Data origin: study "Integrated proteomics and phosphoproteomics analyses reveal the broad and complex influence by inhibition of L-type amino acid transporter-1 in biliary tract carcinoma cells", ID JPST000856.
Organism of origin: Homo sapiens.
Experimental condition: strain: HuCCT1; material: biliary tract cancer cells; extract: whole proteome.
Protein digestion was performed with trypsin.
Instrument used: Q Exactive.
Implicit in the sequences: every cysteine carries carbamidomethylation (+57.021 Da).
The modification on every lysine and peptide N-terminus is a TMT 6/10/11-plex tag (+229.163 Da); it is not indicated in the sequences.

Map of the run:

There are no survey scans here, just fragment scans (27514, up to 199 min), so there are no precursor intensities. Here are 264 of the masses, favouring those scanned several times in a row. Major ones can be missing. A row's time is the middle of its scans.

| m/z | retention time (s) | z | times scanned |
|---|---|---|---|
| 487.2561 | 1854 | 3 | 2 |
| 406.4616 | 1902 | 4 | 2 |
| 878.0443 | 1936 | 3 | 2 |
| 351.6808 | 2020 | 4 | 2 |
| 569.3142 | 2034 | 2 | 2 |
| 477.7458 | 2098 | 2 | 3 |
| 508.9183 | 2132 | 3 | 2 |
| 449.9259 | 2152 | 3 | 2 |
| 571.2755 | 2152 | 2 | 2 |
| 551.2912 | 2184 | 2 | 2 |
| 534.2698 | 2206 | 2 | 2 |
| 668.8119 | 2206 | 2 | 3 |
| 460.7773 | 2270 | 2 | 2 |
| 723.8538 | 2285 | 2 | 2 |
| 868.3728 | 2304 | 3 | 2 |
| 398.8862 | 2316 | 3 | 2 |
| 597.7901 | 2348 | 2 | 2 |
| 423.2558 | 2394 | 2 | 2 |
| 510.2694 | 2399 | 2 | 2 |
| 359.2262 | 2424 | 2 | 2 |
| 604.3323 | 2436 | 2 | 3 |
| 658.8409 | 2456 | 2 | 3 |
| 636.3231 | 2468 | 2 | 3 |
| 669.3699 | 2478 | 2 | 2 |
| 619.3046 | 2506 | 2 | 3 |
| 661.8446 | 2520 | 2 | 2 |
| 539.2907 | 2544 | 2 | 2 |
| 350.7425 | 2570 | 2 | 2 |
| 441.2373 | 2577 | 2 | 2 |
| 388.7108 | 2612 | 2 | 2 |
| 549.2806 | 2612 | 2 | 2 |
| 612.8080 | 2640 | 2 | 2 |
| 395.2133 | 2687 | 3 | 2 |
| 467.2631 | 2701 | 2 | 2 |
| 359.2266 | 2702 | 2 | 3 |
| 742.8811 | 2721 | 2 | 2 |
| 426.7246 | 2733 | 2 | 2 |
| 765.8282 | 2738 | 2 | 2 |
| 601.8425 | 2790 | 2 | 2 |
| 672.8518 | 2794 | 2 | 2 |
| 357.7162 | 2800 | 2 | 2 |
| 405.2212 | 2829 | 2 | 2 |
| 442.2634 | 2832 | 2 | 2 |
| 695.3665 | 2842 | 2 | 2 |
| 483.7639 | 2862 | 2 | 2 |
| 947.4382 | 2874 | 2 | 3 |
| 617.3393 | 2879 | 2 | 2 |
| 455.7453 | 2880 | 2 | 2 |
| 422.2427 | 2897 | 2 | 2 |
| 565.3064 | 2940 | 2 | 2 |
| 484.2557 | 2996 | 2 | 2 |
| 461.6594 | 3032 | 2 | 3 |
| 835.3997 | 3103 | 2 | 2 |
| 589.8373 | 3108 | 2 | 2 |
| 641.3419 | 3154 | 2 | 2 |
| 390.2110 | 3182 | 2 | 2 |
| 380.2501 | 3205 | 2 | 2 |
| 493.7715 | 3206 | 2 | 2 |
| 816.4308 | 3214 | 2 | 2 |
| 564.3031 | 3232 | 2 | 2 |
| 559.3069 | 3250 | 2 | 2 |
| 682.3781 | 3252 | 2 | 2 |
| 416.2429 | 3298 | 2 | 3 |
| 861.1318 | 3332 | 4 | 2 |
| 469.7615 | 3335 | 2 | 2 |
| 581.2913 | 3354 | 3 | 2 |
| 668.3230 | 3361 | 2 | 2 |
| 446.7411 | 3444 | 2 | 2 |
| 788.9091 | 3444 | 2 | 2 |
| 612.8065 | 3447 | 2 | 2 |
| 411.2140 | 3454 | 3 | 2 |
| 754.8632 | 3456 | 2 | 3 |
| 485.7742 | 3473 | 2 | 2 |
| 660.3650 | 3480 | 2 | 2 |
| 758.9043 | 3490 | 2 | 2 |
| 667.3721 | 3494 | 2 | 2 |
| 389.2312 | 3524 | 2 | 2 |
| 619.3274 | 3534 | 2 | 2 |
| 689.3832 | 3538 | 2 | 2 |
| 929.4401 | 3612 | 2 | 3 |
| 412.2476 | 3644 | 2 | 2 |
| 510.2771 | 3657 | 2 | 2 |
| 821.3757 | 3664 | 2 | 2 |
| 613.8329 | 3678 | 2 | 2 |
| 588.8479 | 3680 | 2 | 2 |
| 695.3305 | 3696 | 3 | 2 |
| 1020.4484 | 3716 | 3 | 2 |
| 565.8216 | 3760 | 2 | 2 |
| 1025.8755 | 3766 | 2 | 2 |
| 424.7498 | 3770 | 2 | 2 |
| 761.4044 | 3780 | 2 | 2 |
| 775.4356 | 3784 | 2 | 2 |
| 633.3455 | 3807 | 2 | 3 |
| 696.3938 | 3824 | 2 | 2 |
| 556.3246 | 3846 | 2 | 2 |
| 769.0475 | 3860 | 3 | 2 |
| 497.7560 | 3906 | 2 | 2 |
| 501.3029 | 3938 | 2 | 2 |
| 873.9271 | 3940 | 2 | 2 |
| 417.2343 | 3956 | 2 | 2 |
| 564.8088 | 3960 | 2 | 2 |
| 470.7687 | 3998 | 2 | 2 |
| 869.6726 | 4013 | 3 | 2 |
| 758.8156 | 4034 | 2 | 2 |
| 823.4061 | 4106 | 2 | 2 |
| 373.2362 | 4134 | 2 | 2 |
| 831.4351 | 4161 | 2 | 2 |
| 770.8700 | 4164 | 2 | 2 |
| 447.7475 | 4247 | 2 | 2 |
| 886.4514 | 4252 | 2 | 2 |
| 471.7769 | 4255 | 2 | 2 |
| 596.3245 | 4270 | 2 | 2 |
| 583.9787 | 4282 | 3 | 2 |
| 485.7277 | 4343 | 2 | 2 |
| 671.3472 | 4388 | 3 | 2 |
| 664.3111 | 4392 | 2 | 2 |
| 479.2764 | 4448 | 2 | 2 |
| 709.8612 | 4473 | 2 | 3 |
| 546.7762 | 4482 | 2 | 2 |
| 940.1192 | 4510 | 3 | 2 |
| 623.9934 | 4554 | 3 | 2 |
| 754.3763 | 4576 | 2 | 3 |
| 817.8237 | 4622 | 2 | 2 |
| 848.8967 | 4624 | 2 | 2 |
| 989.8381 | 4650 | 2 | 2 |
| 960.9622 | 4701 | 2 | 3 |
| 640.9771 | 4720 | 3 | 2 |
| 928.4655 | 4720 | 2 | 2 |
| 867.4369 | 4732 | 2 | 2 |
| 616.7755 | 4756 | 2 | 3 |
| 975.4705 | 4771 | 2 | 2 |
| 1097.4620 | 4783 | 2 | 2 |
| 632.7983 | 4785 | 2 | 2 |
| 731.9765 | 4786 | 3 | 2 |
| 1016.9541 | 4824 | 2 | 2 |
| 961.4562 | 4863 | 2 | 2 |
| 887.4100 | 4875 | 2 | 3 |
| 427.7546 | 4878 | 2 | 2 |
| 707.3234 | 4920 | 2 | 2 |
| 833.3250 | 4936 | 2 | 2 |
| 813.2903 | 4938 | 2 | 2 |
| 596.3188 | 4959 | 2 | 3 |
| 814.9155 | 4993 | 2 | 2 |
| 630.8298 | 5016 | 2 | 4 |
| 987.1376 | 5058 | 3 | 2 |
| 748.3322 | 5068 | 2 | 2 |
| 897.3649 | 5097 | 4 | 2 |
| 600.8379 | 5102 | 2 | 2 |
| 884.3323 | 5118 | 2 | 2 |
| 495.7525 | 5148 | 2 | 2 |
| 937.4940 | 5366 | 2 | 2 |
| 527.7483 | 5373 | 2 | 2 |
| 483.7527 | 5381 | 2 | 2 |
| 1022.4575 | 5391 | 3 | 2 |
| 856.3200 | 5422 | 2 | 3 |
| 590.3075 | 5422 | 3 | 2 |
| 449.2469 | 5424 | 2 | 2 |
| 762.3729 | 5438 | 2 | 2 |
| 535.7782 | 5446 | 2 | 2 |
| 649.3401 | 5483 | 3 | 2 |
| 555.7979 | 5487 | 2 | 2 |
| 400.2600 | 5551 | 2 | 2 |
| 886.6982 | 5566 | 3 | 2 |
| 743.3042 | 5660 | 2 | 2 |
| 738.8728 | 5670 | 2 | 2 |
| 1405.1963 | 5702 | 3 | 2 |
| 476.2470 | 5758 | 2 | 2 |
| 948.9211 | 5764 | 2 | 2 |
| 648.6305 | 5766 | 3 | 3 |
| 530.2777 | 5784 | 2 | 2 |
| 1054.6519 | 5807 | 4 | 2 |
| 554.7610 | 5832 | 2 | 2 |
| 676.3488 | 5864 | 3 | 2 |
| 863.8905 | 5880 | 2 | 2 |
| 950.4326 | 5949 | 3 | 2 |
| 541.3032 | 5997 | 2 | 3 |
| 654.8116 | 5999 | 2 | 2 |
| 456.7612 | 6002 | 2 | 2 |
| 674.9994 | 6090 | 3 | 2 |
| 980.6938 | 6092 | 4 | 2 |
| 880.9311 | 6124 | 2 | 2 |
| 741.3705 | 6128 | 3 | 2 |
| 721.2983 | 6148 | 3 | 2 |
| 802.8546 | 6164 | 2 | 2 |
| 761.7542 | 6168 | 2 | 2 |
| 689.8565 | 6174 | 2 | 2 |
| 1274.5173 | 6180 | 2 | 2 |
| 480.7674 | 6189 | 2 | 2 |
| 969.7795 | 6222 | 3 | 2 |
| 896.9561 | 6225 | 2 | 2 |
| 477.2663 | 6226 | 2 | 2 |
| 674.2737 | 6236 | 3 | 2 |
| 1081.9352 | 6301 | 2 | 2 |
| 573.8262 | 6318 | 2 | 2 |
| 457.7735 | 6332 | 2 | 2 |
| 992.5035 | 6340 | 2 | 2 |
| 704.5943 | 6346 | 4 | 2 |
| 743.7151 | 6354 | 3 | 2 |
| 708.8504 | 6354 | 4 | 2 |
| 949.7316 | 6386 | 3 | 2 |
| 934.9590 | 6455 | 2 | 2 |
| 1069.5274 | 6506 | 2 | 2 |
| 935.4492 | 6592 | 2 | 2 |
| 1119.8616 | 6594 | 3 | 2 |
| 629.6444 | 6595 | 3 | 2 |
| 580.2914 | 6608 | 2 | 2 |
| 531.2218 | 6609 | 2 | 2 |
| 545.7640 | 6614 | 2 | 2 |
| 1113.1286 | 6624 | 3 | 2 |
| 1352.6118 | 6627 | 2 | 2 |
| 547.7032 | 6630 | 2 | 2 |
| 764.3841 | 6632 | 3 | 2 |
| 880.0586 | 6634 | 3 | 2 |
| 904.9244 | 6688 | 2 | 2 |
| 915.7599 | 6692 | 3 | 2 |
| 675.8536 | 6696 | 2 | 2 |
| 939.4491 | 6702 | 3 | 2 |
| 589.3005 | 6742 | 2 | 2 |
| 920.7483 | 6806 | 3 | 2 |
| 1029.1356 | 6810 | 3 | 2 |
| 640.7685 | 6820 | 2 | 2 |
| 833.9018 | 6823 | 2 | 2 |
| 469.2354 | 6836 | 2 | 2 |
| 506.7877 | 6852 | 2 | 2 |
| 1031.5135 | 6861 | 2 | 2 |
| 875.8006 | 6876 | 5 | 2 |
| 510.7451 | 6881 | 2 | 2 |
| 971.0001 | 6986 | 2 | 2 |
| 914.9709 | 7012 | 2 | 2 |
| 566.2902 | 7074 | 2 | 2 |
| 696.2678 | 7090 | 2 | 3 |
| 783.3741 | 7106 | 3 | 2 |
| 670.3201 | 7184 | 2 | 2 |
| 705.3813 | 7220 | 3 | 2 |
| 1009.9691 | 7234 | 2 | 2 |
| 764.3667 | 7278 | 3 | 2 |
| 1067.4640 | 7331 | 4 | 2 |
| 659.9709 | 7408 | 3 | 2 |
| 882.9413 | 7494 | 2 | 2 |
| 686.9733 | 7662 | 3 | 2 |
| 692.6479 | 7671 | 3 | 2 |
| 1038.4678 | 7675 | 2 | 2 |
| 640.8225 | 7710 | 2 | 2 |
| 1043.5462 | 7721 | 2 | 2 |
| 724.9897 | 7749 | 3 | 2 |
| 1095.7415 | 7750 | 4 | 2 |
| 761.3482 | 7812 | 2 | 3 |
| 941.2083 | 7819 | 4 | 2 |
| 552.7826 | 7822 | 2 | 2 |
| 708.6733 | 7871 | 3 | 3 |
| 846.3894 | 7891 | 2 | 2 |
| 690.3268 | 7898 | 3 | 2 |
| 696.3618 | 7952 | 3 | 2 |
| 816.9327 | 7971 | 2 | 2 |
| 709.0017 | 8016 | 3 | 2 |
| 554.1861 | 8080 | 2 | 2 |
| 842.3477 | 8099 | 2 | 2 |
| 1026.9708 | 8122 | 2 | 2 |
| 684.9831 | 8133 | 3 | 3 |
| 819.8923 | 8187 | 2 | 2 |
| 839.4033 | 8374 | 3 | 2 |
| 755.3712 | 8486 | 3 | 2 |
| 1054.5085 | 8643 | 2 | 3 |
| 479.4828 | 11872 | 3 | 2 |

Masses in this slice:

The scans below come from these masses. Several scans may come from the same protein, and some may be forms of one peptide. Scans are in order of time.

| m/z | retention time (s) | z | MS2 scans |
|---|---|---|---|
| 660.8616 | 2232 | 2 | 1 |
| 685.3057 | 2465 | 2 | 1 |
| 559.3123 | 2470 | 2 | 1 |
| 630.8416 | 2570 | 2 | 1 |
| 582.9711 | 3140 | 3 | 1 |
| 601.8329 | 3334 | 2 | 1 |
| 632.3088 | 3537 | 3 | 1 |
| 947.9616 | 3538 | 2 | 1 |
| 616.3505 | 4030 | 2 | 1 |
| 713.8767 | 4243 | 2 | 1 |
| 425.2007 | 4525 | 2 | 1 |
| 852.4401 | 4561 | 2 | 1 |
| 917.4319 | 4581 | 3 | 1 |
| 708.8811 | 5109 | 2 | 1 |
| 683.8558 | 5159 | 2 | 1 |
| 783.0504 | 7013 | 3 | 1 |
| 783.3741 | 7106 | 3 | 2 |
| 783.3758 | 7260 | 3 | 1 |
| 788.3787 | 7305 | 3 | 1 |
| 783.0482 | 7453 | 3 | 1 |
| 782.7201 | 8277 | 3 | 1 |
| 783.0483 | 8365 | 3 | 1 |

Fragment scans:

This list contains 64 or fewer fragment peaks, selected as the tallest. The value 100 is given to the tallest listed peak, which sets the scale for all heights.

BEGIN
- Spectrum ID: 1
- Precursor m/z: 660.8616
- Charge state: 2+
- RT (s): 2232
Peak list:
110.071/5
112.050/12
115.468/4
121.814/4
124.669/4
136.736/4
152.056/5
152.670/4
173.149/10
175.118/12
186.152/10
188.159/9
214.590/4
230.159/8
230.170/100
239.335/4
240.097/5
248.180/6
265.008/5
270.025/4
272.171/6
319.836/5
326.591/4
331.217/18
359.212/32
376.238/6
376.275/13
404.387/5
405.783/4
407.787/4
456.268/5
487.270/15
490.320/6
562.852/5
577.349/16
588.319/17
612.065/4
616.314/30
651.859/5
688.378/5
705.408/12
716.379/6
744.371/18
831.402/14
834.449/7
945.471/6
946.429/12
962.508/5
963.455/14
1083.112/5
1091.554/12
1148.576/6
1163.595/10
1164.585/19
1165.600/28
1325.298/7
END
What each peak is: y1 376.275, y2 490.320, y3 577.349, y4 705.408, y5 834.449, y6 962.508, b1 359.212, b2 487.270, b3 616.314, b4 744.371, b5 831.402, y4-17 688.378, a1 331.217, a3 588.319, a4 716.379, precursor-18^2 651.859, whole tag 230.170
Proposed peptide: EQEQSNK
Estimated confidence: 0.98
Next best: nothing close

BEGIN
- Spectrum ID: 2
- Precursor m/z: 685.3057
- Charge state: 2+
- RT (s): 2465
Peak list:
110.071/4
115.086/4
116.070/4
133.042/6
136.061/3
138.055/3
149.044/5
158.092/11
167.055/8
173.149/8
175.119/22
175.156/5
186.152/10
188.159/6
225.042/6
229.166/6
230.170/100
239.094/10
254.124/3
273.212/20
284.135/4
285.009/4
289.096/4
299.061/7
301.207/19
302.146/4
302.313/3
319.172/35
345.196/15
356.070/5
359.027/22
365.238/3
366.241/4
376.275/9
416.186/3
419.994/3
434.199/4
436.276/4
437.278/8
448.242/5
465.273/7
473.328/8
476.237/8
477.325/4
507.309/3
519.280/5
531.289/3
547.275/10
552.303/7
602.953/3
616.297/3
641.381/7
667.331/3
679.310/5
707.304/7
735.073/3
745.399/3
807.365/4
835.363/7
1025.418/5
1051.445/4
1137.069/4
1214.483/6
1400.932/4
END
What each peak is: y1 175.119, y3 319.172, y4 434.199, y9 1025.418, b1 345.196, b2 476.237, b3 547.275, b4 707.304, b5 835.363, b7 1051.445, y1-17 158.092, y3-17 302.146, y4-18 416.186, a2 448.242, a3 519.280, a4 679.310, a5 807.365, immonium C(cam) 133.042, whole tag 230.170
Proposed peptide: DMACQTN(deam)GSR
Estimated confidence: 0.99
Next best: nothing close

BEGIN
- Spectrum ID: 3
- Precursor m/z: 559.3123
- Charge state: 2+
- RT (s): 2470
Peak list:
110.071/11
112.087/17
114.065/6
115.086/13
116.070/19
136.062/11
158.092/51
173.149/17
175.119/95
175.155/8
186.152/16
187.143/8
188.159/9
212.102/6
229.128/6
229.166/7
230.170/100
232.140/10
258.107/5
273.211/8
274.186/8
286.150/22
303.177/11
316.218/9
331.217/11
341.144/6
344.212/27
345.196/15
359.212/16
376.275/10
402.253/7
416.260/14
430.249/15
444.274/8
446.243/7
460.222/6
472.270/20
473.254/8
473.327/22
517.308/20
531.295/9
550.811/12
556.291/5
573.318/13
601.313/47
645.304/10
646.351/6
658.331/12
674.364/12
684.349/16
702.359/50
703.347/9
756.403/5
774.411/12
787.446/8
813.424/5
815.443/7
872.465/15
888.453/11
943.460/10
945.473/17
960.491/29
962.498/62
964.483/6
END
What each peak is: y1 175.119, y3 303.177, y4 416.260, y5 517.308, y6 646.351, y7 774.411, b1 344.212, b2 472.270, b3 601.313, b4 702.359, b5 815.443, b6 872.465, y1-17 158.092, y2-17 229.128, y3-17 286.150, y7-18 756.403, b4-18 684.349, a1 316.218, a2 444.274, a3 573.318, a4 674.364, a5 787.446, internal QQ(deam) 258.107, immonium R-17 112.087, whole tag 230.170
Proposed peptide: NQQ(deam)TIGAR
Estimated confidence: 0.95
Next best: nothing close

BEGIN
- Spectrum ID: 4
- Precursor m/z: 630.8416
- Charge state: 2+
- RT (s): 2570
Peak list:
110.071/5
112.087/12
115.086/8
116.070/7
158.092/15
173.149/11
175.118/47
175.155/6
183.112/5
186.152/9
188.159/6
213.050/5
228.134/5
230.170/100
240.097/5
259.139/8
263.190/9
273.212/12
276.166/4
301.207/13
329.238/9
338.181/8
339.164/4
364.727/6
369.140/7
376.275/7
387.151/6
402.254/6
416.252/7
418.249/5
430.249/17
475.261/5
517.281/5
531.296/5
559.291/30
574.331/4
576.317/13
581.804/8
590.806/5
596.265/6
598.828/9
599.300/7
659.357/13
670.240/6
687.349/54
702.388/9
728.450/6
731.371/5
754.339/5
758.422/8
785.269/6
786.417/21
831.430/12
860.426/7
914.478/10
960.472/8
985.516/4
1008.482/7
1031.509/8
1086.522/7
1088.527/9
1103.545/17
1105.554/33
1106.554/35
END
What each peak is: y1 175.118, y2 276.166, y4 475.261, y5 574.331, y6 702.388, y7 831.430, y8 960.472, b1 301.207, b2 430.249, b3 559.291, b4 687.349, b5 786.417, b6 914.478, b7 985.516, y1-17 158.092, y2-17 259.139, a1 273.212, a2 402.254, a3 531.296, a4 659.357, a5 758.422, internal EEQ-18 369.140, internal EEQ 387.151, immonium R-17 112.087, whole tag 230.170
Proposed peptide: AEEQVQATR
Estimated confidence: 0.99
Next best: nothing close

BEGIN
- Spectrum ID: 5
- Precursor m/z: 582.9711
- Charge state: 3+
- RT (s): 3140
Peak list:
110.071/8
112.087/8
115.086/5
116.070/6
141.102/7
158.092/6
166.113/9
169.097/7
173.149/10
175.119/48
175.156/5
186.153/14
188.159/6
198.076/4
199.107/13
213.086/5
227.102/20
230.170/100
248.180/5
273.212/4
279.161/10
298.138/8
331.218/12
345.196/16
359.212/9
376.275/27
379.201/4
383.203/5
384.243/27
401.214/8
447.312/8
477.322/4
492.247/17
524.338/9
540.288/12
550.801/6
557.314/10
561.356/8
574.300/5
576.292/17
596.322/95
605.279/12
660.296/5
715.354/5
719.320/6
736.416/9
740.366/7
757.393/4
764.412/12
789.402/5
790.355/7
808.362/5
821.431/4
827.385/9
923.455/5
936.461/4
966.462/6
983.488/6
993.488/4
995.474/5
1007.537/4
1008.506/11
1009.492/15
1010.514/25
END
What each peak is: y1 175.119, y2 331.218, y2^2 166.113, y4 557.314, y4^2 279.161, y6 757.393, y6^2 379.201, y8 983.488, y8^2 492.247, y10^2 576.292, b2 384.243, b4 596.322, b6 764.412, y1-17 158.092, y4-17 540.288, y6-17 740.366, y8-17 966.462, a6 736.416, internal APE 298.138, internal PER 383.203, immonium R-17 112.087, whole tag 230.170
Proposed peptide: PGPDPAPEAEPERR
Estimated confidence: 0.99
Next best: nothing close

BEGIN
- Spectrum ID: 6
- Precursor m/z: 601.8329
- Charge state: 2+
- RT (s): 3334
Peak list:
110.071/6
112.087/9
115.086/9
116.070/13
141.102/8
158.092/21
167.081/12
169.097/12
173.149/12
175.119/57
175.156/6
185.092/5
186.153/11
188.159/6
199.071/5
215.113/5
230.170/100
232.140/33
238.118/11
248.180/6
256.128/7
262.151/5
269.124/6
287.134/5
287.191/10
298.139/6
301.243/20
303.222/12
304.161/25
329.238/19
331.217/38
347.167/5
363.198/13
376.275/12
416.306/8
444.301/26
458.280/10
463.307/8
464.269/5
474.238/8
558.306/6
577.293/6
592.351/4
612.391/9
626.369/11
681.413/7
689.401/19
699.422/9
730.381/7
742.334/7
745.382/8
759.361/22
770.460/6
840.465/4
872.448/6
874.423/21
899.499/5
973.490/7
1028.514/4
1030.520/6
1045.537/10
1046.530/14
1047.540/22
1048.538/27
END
What each peak is: y1 175.119, y2 304.161, y7 759.361, y8 872.448, b1 331.217, b2 444.301, b4 612.391, b5 699.422, b6 770.460, b7 899.499, y1-17 158.092, y2-17 287.134, y7-17 742.334, b5-18 681.413, a1 303.222, a2 416.306, internal PAS-18 238.118, internal PAS 256.128, immonium R-17 112.087, whole tag 230.170
Proposed peptide: TLPASAEER
Estimated confidence: 0.90
Next best: nothing close

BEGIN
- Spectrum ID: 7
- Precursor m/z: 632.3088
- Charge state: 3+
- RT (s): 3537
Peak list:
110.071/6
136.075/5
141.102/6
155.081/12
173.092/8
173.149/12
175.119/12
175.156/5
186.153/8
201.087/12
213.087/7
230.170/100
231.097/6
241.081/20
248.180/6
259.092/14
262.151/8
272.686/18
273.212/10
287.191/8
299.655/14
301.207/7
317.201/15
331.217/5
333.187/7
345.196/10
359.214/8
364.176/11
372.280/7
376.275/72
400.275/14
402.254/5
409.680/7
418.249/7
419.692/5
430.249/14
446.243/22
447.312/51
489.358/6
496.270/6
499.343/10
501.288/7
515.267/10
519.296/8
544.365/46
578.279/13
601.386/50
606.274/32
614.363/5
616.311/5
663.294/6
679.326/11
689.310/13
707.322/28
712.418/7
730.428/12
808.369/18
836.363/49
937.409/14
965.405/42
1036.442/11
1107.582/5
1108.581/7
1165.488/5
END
What each peak is: y1 376.275, y2 447.312, y3 544.365, y3^2 272.686, y4 601.386, y5 730.428, b1 317.201, b2 446.243, b3 606.274, b4 707.322, b5 836.363, b6 965.405, b7 1036.442, b8 1165.488, y5-18 712.418, b4-18 689.310, a2 418.249, a3 578.279, a4 679.326, a5 808.369, a6 937.409, internal GP 155.081, internal EA-28 173.092, internal EA 201.087, internal TE-18 213.087, internal TE 231.097, internal EE-18 241.081, internal EE 259.092, whole tag 230.170
Proposed peptide: SECTEEAEEGPAK
Estimated confidence: 0.99
Next best: nothing close

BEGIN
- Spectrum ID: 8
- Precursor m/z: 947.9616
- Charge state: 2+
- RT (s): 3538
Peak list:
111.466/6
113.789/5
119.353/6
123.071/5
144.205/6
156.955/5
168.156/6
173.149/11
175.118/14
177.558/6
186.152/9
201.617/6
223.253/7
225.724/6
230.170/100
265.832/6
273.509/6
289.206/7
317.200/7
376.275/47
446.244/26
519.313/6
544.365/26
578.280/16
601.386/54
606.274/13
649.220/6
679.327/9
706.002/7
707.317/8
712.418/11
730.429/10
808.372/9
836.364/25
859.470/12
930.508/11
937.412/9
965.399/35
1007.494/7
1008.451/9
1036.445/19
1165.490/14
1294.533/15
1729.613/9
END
Same neutral mass as scan 7, at another charge and at about the same time. The peaks in common include that scan's b5, b6, b7, b8, y1, y3, y4 and y5.
What each peak is: y1 376.275, y3 544.365, y4 601.386, y5 730.429, y6 859.470, y7 930.508, b1 317.200, b2 446.244, b3 606.274, b4 707.317, b5 836.364, b6 965.399, b7 1036.445, b8 1165.490, b9 1294.533, y5-18 712.418, a1 289.206, a3 578.280, a4 679.327, a5 808.372, a6 937.412, a7 1008.451, whole tag 230.170
Proposed peptide: SECTEEAEEGPAK
Estimated confidence: 0.99
Next best: nothing close

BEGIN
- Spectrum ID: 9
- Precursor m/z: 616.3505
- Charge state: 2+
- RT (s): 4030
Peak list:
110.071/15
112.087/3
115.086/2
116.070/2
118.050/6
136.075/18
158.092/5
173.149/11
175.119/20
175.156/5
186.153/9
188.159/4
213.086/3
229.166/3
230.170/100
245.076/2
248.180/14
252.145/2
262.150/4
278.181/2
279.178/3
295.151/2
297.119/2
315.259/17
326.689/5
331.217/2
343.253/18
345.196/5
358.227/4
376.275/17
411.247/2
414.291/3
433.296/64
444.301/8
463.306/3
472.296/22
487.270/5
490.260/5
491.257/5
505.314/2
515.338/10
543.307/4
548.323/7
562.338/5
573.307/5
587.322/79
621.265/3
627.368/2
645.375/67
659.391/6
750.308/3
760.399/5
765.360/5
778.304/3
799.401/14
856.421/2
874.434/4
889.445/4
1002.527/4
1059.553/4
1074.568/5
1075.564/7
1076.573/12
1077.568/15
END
What each peak is: y1 376.275, y2 433.296, y3 548.323, y4 645.375, y5 760.399, y6 889.445, b1 343.253, b2 472.296, b3 587.322, b5 799.401, b6 856.421, y4-18 627.368, a1 315.259, a2 444.301, internal DP 213.086, internal ED 245.076, whole tag 230.170
Proposed peptide: LEDPDGK
Estimated confidence: 0.99
Next best: nothing close

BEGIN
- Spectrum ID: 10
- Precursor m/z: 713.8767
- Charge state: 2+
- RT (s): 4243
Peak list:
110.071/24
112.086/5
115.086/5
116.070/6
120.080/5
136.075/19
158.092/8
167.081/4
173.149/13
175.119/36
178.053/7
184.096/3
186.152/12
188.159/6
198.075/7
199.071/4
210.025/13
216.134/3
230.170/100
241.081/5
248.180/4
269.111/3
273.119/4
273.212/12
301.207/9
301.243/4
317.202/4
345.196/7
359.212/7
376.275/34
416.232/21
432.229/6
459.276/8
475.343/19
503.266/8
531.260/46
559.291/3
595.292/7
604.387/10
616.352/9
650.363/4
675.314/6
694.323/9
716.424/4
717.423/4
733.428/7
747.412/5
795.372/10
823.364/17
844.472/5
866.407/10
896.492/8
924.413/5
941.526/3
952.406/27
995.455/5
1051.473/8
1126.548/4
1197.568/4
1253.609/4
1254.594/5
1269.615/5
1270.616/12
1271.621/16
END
What each peak is: y1 376.275, y2 475.343, y3 604.387, y4 733.428, y5 896.492, y7 1126.548, b1 301.207, b2 416.232, b3 531.260, b4 694.323, b5 823.364, b6 952.406, b7 1051.473, a1 273.212, a3 503.266, a5 795.372, a6 924.413, immonium Y 136.075, whole tag 230.170
Proposed peptide: ADDYEQ(deam)VK
Estimated confidence: 0.99
Next best: nothing close

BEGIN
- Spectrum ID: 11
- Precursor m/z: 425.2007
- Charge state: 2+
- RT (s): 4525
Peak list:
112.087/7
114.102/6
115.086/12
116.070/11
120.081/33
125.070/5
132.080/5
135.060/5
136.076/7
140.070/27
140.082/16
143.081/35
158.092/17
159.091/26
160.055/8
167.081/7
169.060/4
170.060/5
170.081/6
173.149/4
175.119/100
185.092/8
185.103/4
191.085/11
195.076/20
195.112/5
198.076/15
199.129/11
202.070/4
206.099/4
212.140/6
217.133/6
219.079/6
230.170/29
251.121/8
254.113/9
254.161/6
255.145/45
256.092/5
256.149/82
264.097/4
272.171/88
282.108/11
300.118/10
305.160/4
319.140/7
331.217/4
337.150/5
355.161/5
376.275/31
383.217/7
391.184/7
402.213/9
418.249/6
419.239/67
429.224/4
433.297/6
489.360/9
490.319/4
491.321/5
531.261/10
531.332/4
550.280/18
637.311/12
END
What each peak is: none made
Proposed peptide: no peptide assigned

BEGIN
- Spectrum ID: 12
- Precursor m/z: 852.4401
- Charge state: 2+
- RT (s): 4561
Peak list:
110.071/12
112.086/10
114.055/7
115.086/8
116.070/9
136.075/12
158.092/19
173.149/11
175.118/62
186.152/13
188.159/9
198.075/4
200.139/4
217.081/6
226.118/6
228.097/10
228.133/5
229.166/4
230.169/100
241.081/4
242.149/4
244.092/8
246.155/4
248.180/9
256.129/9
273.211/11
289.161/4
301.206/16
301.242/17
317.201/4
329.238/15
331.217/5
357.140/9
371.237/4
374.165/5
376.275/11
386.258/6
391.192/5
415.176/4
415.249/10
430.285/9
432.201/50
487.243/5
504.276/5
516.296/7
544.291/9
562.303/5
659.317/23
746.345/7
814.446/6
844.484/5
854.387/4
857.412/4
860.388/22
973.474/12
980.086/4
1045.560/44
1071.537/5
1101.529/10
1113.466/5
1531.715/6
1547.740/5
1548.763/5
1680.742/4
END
What each peak is: y1 175.118, y3 391.192, y4 504.276, y7 844.484, y9 1045.560, b1 301.206, b2 415.249, b3 544.291, b4 659.317, b5 746.345, b6 860.388, b7 973.474, b8 1101.529, y1-17 158.092, y3-17 374.165, a1 273.211, a3 516.296, immonium R-17 112.086, whole tag 230.169
Proposed peptide: ANEN(deam)SNIQVLSER
Estimated confidence: 0.99
Next best: nothing close

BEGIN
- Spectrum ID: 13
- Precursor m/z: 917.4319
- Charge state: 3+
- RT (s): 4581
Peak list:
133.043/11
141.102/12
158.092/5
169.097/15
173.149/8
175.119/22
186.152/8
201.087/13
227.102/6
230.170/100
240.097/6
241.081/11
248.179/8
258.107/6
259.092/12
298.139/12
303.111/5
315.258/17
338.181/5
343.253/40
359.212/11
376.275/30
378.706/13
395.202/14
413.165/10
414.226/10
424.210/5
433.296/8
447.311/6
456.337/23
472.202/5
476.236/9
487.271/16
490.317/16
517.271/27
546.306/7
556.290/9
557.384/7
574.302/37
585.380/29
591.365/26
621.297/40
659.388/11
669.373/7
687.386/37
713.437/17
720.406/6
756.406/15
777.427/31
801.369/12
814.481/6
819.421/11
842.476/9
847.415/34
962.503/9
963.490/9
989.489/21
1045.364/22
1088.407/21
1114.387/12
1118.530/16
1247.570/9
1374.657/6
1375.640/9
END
What each peak is: y1 376.275, y2 490.317, y3 591.365, y4 720.406, y5 777.427, y7 963.490, b1 359.212, b2 487.271, b3 574.302, b4 687.386, b5 847.415, b7 989.489, b8 1118.530, b9 1247.570, b10 1375.640, b3-18 556.290, b4-18 669.373, a3 546.306, a4 659.388, a5 819.421, internal PAE 298.139, internal CAA 303.111, internal PAED 413.165, immonium C(cam) 133.043, whole tag 230.170
Proposed peptide: EQSICAAEEQPAEDGQ(deam)GETNK
Estimated confidence: 0.50
Next best: EQSICAAEEQ(deam)PAEDGQGETNK, probability 0.25; EQSICAAEEQPAEDGQGETNK isolated at M+1, probability 0.20

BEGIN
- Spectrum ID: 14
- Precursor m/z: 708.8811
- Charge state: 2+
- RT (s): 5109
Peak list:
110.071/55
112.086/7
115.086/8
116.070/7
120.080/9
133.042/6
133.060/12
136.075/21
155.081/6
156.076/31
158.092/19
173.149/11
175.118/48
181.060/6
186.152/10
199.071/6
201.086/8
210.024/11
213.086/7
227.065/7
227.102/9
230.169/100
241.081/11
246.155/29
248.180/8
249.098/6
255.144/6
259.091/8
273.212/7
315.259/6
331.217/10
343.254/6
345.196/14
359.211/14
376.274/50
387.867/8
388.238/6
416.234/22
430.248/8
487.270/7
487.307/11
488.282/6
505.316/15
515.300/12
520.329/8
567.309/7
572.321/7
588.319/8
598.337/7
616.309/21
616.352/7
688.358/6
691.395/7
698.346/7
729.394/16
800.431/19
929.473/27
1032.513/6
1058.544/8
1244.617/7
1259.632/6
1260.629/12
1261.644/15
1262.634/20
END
What each peak is: y1 175.118, y2 246.155, y4 488.282, y6 688.358, y9 1058.544, b1 359.211, b2 487.270, b3 616.309, b4 729.394, b5 800.431, b6 929.473, y1-17 158.092, a1 331.217, a3 588.319, immonium R-17 112.086, whole tag 230.169
Proposed peptide: EQQ(deam)LAEIEAR
Estimated confidence: 0.95
Next best: nothing close

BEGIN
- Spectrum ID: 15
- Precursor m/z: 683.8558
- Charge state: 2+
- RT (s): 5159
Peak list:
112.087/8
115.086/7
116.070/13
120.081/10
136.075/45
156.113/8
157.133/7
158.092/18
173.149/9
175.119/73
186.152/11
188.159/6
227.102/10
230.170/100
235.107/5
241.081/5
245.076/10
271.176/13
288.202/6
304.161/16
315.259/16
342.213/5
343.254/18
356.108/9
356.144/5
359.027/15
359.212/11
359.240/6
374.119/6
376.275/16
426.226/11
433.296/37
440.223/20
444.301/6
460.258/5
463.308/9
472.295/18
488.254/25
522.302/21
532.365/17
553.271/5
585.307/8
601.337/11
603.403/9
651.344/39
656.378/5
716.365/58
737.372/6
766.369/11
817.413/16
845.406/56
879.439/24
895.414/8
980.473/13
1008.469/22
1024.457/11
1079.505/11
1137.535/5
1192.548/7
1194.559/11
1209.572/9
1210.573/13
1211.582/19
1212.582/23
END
What each peak is: y1 175.119, y2 288.202, y3 359.240, y4 522.302, y5 651.344, y6 766.369, y7 895.414, y8 1024.457, b1 343.254, b2 472.295, b3 601.337, b4 716.365, b5 845.406, b6 1008.469, b7 1079.505, y1-17 158.092, y2-17 271.176, y3-17 342.213, a1 315.259, a2 444.301, a5 817.413, a6 980.473, internal YA 235.107, internal Q(deam)D 245.076, internal EQ(deam)D-18 356.108, internal EQ(deam)D 374.119, immonium R-17 112.087, immonium Y 136.075, whole tag 230.170
Proposed peptide: LEQ(deam)DEYALR
Estimated confidence: 0.99
Next best: nothing close

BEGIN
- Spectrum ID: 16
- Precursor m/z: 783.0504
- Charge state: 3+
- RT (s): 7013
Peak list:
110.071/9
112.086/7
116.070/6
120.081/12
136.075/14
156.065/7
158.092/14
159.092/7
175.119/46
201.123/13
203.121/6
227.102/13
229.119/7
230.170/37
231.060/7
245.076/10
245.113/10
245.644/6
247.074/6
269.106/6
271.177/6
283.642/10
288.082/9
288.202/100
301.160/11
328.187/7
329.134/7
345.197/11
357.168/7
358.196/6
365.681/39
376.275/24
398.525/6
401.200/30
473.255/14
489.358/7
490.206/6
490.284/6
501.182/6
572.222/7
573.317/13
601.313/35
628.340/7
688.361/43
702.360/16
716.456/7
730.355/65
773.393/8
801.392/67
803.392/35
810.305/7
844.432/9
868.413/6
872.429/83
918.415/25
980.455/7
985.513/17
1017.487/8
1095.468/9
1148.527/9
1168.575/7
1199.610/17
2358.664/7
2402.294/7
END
What each peak is: y1 175.119, y2 288.202, y6 688.361, y7 803.392, y8 918.415, y9 1017.487, y10 1148.527, b1 345.197, b2 473.255, b3 601.313, b4 730.355, b5 801.392, b6 872.429, b7 985.513, b9 1199.610, y1-17 158.092, y2-17 271.177, a3 573.317, a4 702.360, a5 773.393, a6 844.432, internal VE-28 201.123, internal VE 229.119, internal N(deam)D 231.060, internal ED 245.076, internal DM 247.074, internal N(deam)DG 288.082, internal LVD 328.187, immonium R-17 112.086, whole tag 230.170
Proposed peptide: DQQEAALVDMVN(deam)DGVEDLR
Estimated confidence: 0.99
Next best: nothing close

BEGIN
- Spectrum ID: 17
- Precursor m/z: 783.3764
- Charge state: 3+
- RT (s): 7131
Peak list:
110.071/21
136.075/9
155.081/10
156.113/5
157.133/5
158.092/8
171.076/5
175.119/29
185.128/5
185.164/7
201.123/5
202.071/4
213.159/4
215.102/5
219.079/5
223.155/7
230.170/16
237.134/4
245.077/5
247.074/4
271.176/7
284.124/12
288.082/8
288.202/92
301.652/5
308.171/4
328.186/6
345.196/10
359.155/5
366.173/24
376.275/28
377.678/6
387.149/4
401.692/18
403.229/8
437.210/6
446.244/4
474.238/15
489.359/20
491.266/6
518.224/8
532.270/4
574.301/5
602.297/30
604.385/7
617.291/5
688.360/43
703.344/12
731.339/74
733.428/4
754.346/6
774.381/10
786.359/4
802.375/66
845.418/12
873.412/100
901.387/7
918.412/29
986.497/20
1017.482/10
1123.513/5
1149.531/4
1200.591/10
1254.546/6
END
Relative to scan 16, the neutral mass is about 0.98 Da heavier. Recurring here: scan 16's b1, y1, y2, y6, y8 and y9. Moved by the same mass: that scan's b2 to 474.238, b3 to 602.297, b4 to 731.339, b5 to 802.375, b6 to 873.412.
What each peak is: y1 175.119, y2 288.202, y3 403.229, y4 532.270, y6 688.360, y8 918.412, y9 1017.482, b1 345.196, b2 474.238, b3 602.297, b4 731.339, b5 802.375, b6 873.412, b7 986.497, b9 1200.591, y1-17 158.092, y2-17 271.176, y7-17 786.359, y8-17 901.387, a2 446.244, a3 574.301, a4 703.344, a5 774.381, a6 845.418, internal AL-28 157.133, internal AL 185.128, internal LV-28 185.164, internal LV 213.159, internal VD 215.102, internal DM-28 219.079, internal ED 245.077, internal DM 247.074, internal N(deam)DG 288.082, internal LVD 328.186, internal Q(deam)QE 387.149, whole tag 230.170
Proposed peptide: DQ(deam)QEAALVDMVN(deam)DGVEDLR
Estimated confidence: 0.98
Next best: nothing close

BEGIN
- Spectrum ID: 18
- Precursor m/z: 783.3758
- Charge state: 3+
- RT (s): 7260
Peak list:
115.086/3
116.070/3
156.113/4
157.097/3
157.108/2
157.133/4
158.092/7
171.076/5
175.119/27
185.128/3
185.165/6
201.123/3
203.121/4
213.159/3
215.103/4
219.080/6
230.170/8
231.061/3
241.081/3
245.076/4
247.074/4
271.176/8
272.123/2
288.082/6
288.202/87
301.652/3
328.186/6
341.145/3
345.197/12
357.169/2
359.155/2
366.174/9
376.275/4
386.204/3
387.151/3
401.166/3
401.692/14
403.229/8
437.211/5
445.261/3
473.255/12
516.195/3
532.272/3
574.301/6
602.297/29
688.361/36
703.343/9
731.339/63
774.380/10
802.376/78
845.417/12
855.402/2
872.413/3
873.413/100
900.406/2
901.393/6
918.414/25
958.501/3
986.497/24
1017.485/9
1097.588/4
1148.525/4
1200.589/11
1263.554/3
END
Same precursor as scan 17, but 2 min later. A modification may sit on another residue here, which would move the fragments between the two sites. The peaks in common include scan 17's b9, y1, y2, y3, y4, y6, y8 and y9.
What each peak is: y1 175.119, y2 288.202, y3 403.229, y4 532.272, y6 688.361, y8 918.414, y9 1017.485, y10 1148.525, y11 1263.554, b1 345.197, b2 473.255, b3 602.297, b4 731.339, b5 802.376, b6 873.413, b7 986.497, b9 1200.589, y1-18 157.108, y1-17 158.092, y2-17 271.176, y3-17 386.204, y8-18 900.406, y8-17 901.393, b6-18 855.402, a2 445.261, a3 574.301, a4 703.343, a5 774.380, a6 845.417, a7 958.501, internal GV 157.097, internal AL-28 157.133, internal AL 185.128, internal LV-28 185.165, internal LV 213.159, internal VD 215.103, internal DM-28 219.080, internal N(deam)D 231.061, internal ED 245.076, internal DM 247.074, internal EAA 272.123, internal N(deam)DG 288.082, internal LVD 328.186, internal QQ(deam)E 387.151, internal Q(deam)EAA 401.166, whole tag 230.170
Proposed peptide: DQQ(deam)EAALVDMVN(deam)DGVEDLR
Estimated confidence: 0.95
Next best: nothing close

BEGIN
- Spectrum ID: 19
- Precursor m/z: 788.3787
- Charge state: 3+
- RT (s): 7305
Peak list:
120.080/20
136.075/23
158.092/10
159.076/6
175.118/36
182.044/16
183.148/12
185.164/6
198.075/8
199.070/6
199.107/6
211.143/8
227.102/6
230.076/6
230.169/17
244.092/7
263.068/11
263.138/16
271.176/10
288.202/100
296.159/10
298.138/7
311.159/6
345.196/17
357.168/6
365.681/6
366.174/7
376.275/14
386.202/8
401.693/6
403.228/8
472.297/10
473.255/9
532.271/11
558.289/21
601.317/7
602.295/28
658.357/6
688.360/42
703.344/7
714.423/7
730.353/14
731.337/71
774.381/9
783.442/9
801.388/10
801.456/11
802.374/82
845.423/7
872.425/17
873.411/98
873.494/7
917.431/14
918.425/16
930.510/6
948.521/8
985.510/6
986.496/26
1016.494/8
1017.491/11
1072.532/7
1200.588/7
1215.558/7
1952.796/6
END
Against scan 17, the neutral mass is about 15.01 Da heavier. Recurring here: scan 17's b6, b7, b9, y1, y2, y3, y4 and y6.
What each peak is: y1 175.118, y2 288.202, y3 403.228, y4 532.271, y6 688.360, y8 917.431, y9 1016.494, b1 345.196, b2 473.255, b3 602.295, b4 731.337, b5 802.374, b6 873.411, b7 986.496, b9 1200.588, y1-17 158.092, y2-17 271.176, y3-17 386.202, a4 703.344, a5 774.381, internal ND 230.076, internal DM(ox) 263.068, whole tag 230.169
Proposed peptide: DQQ(deam)EAALVDM(ox)VNDGVEDLR
Estimated confidence: 0.95
Next best: nothing close

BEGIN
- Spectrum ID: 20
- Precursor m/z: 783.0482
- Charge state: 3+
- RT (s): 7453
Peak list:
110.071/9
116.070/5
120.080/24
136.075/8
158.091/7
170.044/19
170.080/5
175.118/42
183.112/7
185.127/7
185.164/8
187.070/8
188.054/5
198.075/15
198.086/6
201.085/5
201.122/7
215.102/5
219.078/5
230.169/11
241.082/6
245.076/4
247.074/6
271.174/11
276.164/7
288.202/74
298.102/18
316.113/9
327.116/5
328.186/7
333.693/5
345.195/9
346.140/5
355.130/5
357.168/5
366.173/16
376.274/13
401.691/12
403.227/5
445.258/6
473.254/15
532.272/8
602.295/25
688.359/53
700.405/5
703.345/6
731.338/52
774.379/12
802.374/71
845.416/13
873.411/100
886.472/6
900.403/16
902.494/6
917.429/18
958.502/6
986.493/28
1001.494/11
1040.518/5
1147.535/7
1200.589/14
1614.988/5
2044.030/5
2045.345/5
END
The same precursor as scan 16, but 7 min later. A modification may sit on another residue here, which would move the fragments between the two sites. The peaks in common include that scan's b1, b2, y1, y2 and y6.
What each peak is: y1 175.118, y2 288.202, y3 403.227, y4 532.272, y6 688.359, y8 917.429, y10 1147.535, b1 345.195, b2 473.254, b3 602.295, b4 731.338, b5 802.374, b6 873.411, b7 986.493, b9 1200.589, y1-17 158.091, y2-17 271.174, y8-17 900.403, a2 445.258, a4 703.345, a5 774.379, a6 845.416, a7 958.502, internal AL 185.127, internal EA 201.085, internal VD 215.102, internal DM-28 219.078, internal ED 245.076, internal DM 247.074, internal LVD 328.186, internal VDM 346.140, whole tag 230.169
Proposed peptide: DQQ(deam)EAALVDMVNDGVEDLR
Estimated confidence: 0.98
Next best: nothing close

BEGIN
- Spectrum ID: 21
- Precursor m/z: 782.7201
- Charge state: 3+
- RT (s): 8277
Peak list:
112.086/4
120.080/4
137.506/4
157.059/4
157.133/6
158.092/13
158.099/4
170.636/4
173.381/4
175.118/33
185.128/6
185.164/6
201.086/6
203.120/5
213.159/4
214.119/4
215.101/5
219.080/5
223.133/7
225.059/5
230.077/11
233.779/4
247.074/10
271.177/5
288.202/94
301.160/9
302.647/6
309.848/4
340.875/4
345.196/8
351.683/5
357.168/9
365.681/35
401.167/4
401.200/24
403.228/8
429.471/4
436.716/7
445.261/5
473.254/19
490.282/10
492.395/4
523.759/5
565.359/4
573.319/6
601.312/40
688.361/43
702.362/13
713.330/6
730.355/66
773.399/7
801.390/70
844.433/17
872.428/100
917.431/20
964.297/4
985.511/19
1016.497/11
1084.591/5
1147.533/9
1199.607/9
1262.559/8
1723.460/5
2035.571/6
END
Against scan 20, the neutral mass is about 0.98 Da lighter. Shared peaks include scan 20's b1, b2, y1, y2, y3, y6, y8 and y10. Shifted by that mass: scan 20's b3 to 601.312, b4 to 730.355, b5 to 801.390, b6 to 872.428, b7 to 985.511.
What each peak is: y1 175.118, y2 288.202, y3 403.228, y6 688.361, y8 917.431, y9 1016.497, y10 1147.533, y11 1262.559, b1 345.196, b2 473.254, b3 601.312, b4 730.355, b5 801.390, b6 872.428, b7 985.511, b9 1199.607, y1-17 158.092, y2-17 271.177, b4-17 713.330, a2 445.261, a3 573.319, a4 702.362, a5 773.399, a6 844.433, internal AL-28 157.133, internal AL 185.128, internal LV-28 185.164, internal EA 201.086, internal LV 213.159, internal VN 214.119, internal VD 215.101, internal DM-28 219.080, internal ND 230.077, internal DM 247.074, internal DGVE 401.167, immonium R-17 112.086
Proposed peptide: DQQEAALVDMVNDGVEDLR
Estimated confidence: 0.99
Next best: nothing close

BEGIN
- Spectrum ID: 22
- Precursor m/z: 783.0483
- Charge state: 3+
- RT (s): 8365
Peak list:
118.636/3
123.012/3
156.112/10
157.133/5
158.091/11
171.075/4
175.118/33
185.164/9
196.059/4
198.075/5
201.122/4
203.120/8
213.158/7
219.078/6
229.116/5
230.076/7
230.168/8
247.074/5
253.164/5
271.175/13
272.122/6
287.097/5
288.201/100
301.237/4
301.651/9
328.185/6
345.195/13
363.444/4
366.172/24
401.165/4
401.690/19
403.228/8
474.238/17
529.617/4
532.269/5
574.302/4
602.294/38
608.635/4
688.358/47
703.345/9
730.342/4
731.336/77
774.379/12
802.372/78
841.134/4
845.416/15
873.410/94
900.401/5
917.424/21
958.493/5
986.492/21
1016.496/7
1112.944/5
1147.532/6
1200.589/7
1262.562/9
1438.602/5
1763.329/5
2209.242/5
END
The same precursor as scan 20, but 15 min later. A modification may sit on another residue here, which would move the fragments between the two sites. Recurring here: that scan's b9, y1, y2, y3, y4, y6, y8 and y10.
What each peak is: y1 175.118, y2 288.201, y3 403.228, y4 532.269, y6 688.358, y8 917.424, y9 1016.496, y10 1147.532, y11 1262.562, b1 345.195, b2 474.238, b3 602.294, b4 731.336, b5 802.372, b6 873.410, b7 986.492, b9 1200.589, y1-17 158.091, y2-17 271.175, y8-17 900.401, a3 574.302, a4 703.345, a5 774.379, a6 845.416, a7 958.493, internal LV-28 185.164, internal VE-28 201.122, internal LV 213.158, internal DM-28 219.078, internal VE 229.116, internal ND 230.076, internal DM 247.074, internal EAA 272.122, internal NDG 287.097, internal LVD 328.185, internal DGVE 401.165, whole tag 230.168
Proposed peptide: DQ(deam)QEAALVDMVNDGVEDLR
Estimated confidence: 0.98
Next best: nothing close

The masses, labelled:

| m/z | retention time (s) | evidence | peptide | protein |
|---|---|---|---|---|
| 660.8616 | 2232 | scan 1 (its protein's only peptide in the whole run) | EQEQSNK | MMAA (rests on one peptide) |
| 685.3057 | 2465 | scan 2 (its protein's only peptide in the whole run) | DMACQTN(deam)GSR | MTCL1 (rests on one peptide) |
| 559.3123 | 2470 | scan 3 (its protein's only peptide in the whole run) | NQQ(deam)TIGAR | BZW1 (rests on one peptide) |
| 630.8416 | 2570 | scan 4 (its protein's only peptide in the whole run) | AEEQVQATR | TAX1BP1 (rests on one peptide) |
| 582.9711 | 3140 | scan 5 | PGPDPAPEAEPERR | FAM83H |
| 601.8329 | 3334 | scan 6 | TLPASAEER | FAM83H |
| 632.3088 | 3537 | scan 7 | SECTEEAEEGPAK | NCOR2 |
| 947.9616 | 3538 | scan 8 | SECTEEAEEGPAK | NCOR2 |
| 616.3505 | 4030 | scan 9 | LEDPDGK | TMED7 (or a close relative) |
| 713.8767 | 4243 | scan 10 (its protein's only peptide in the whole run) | ADDYEQ(deam)VK | ATP6V0D1 (rests on one peptide) |
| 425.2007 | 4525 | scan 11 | no label | - |
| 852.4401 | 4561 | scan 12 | ANEN(deam)SNIQVLSER | FIP1L1 |
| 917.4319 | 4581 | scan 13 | EQSICAAEEQPAEDGQ(deam)GETNK (modification uncertain) | SEC63 |
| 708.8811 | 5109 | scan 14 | EQQ(deam)LAEIEAR | NOMO1 (or a close relative) |
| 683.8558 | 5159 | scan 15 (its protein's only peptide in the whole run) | LEQ(deam)DEYALR | HADHB (rests on one peptide) |
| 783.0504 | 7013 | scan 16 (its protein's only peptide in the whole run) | DQQEAALVDMVN(deam)DGVEDLR | GSTP1 (rests on one peptide) |
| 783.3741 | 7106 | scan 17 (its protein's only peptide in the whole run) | DQ(deam)QEAALVDMVN(deam)DGVEDLR | GSTP1 (rests on one peptide) |
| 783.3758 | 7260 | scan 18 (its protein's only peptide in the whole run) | DQQ(deam)EAALVDMVN(deam)DGVEDLR | GSTP1 (rests on one peptide) |
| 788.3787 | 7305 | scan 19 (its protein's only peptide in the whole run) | DQQ(deam)EAALVDM(ox)VNDGVEDLR | GSTP1 (rests on one peptide) |
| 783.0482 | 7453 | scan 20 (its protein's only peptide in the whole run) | DQQ(deam)EAALVDMVNDGVEDLR | GSTP1 (rests on one peptide) |
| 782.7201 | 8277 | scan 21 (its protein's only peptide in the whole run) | DQQEAALVDMVNDGVEDLR | GSTP1 (rests on one peptide) |
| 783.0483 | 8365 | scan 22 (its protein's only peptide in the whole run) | DQ(deam)QEAALVDMVNDGVEDLR | GSTP1 (rests on one peptide) |

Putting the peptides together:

- Scans 5 and 6: 2 peptides of Protein FAM83H (FAM83H, Q6ZRV2). These scans cover residues 556-569 and 1108-1116 of its 1179 residues.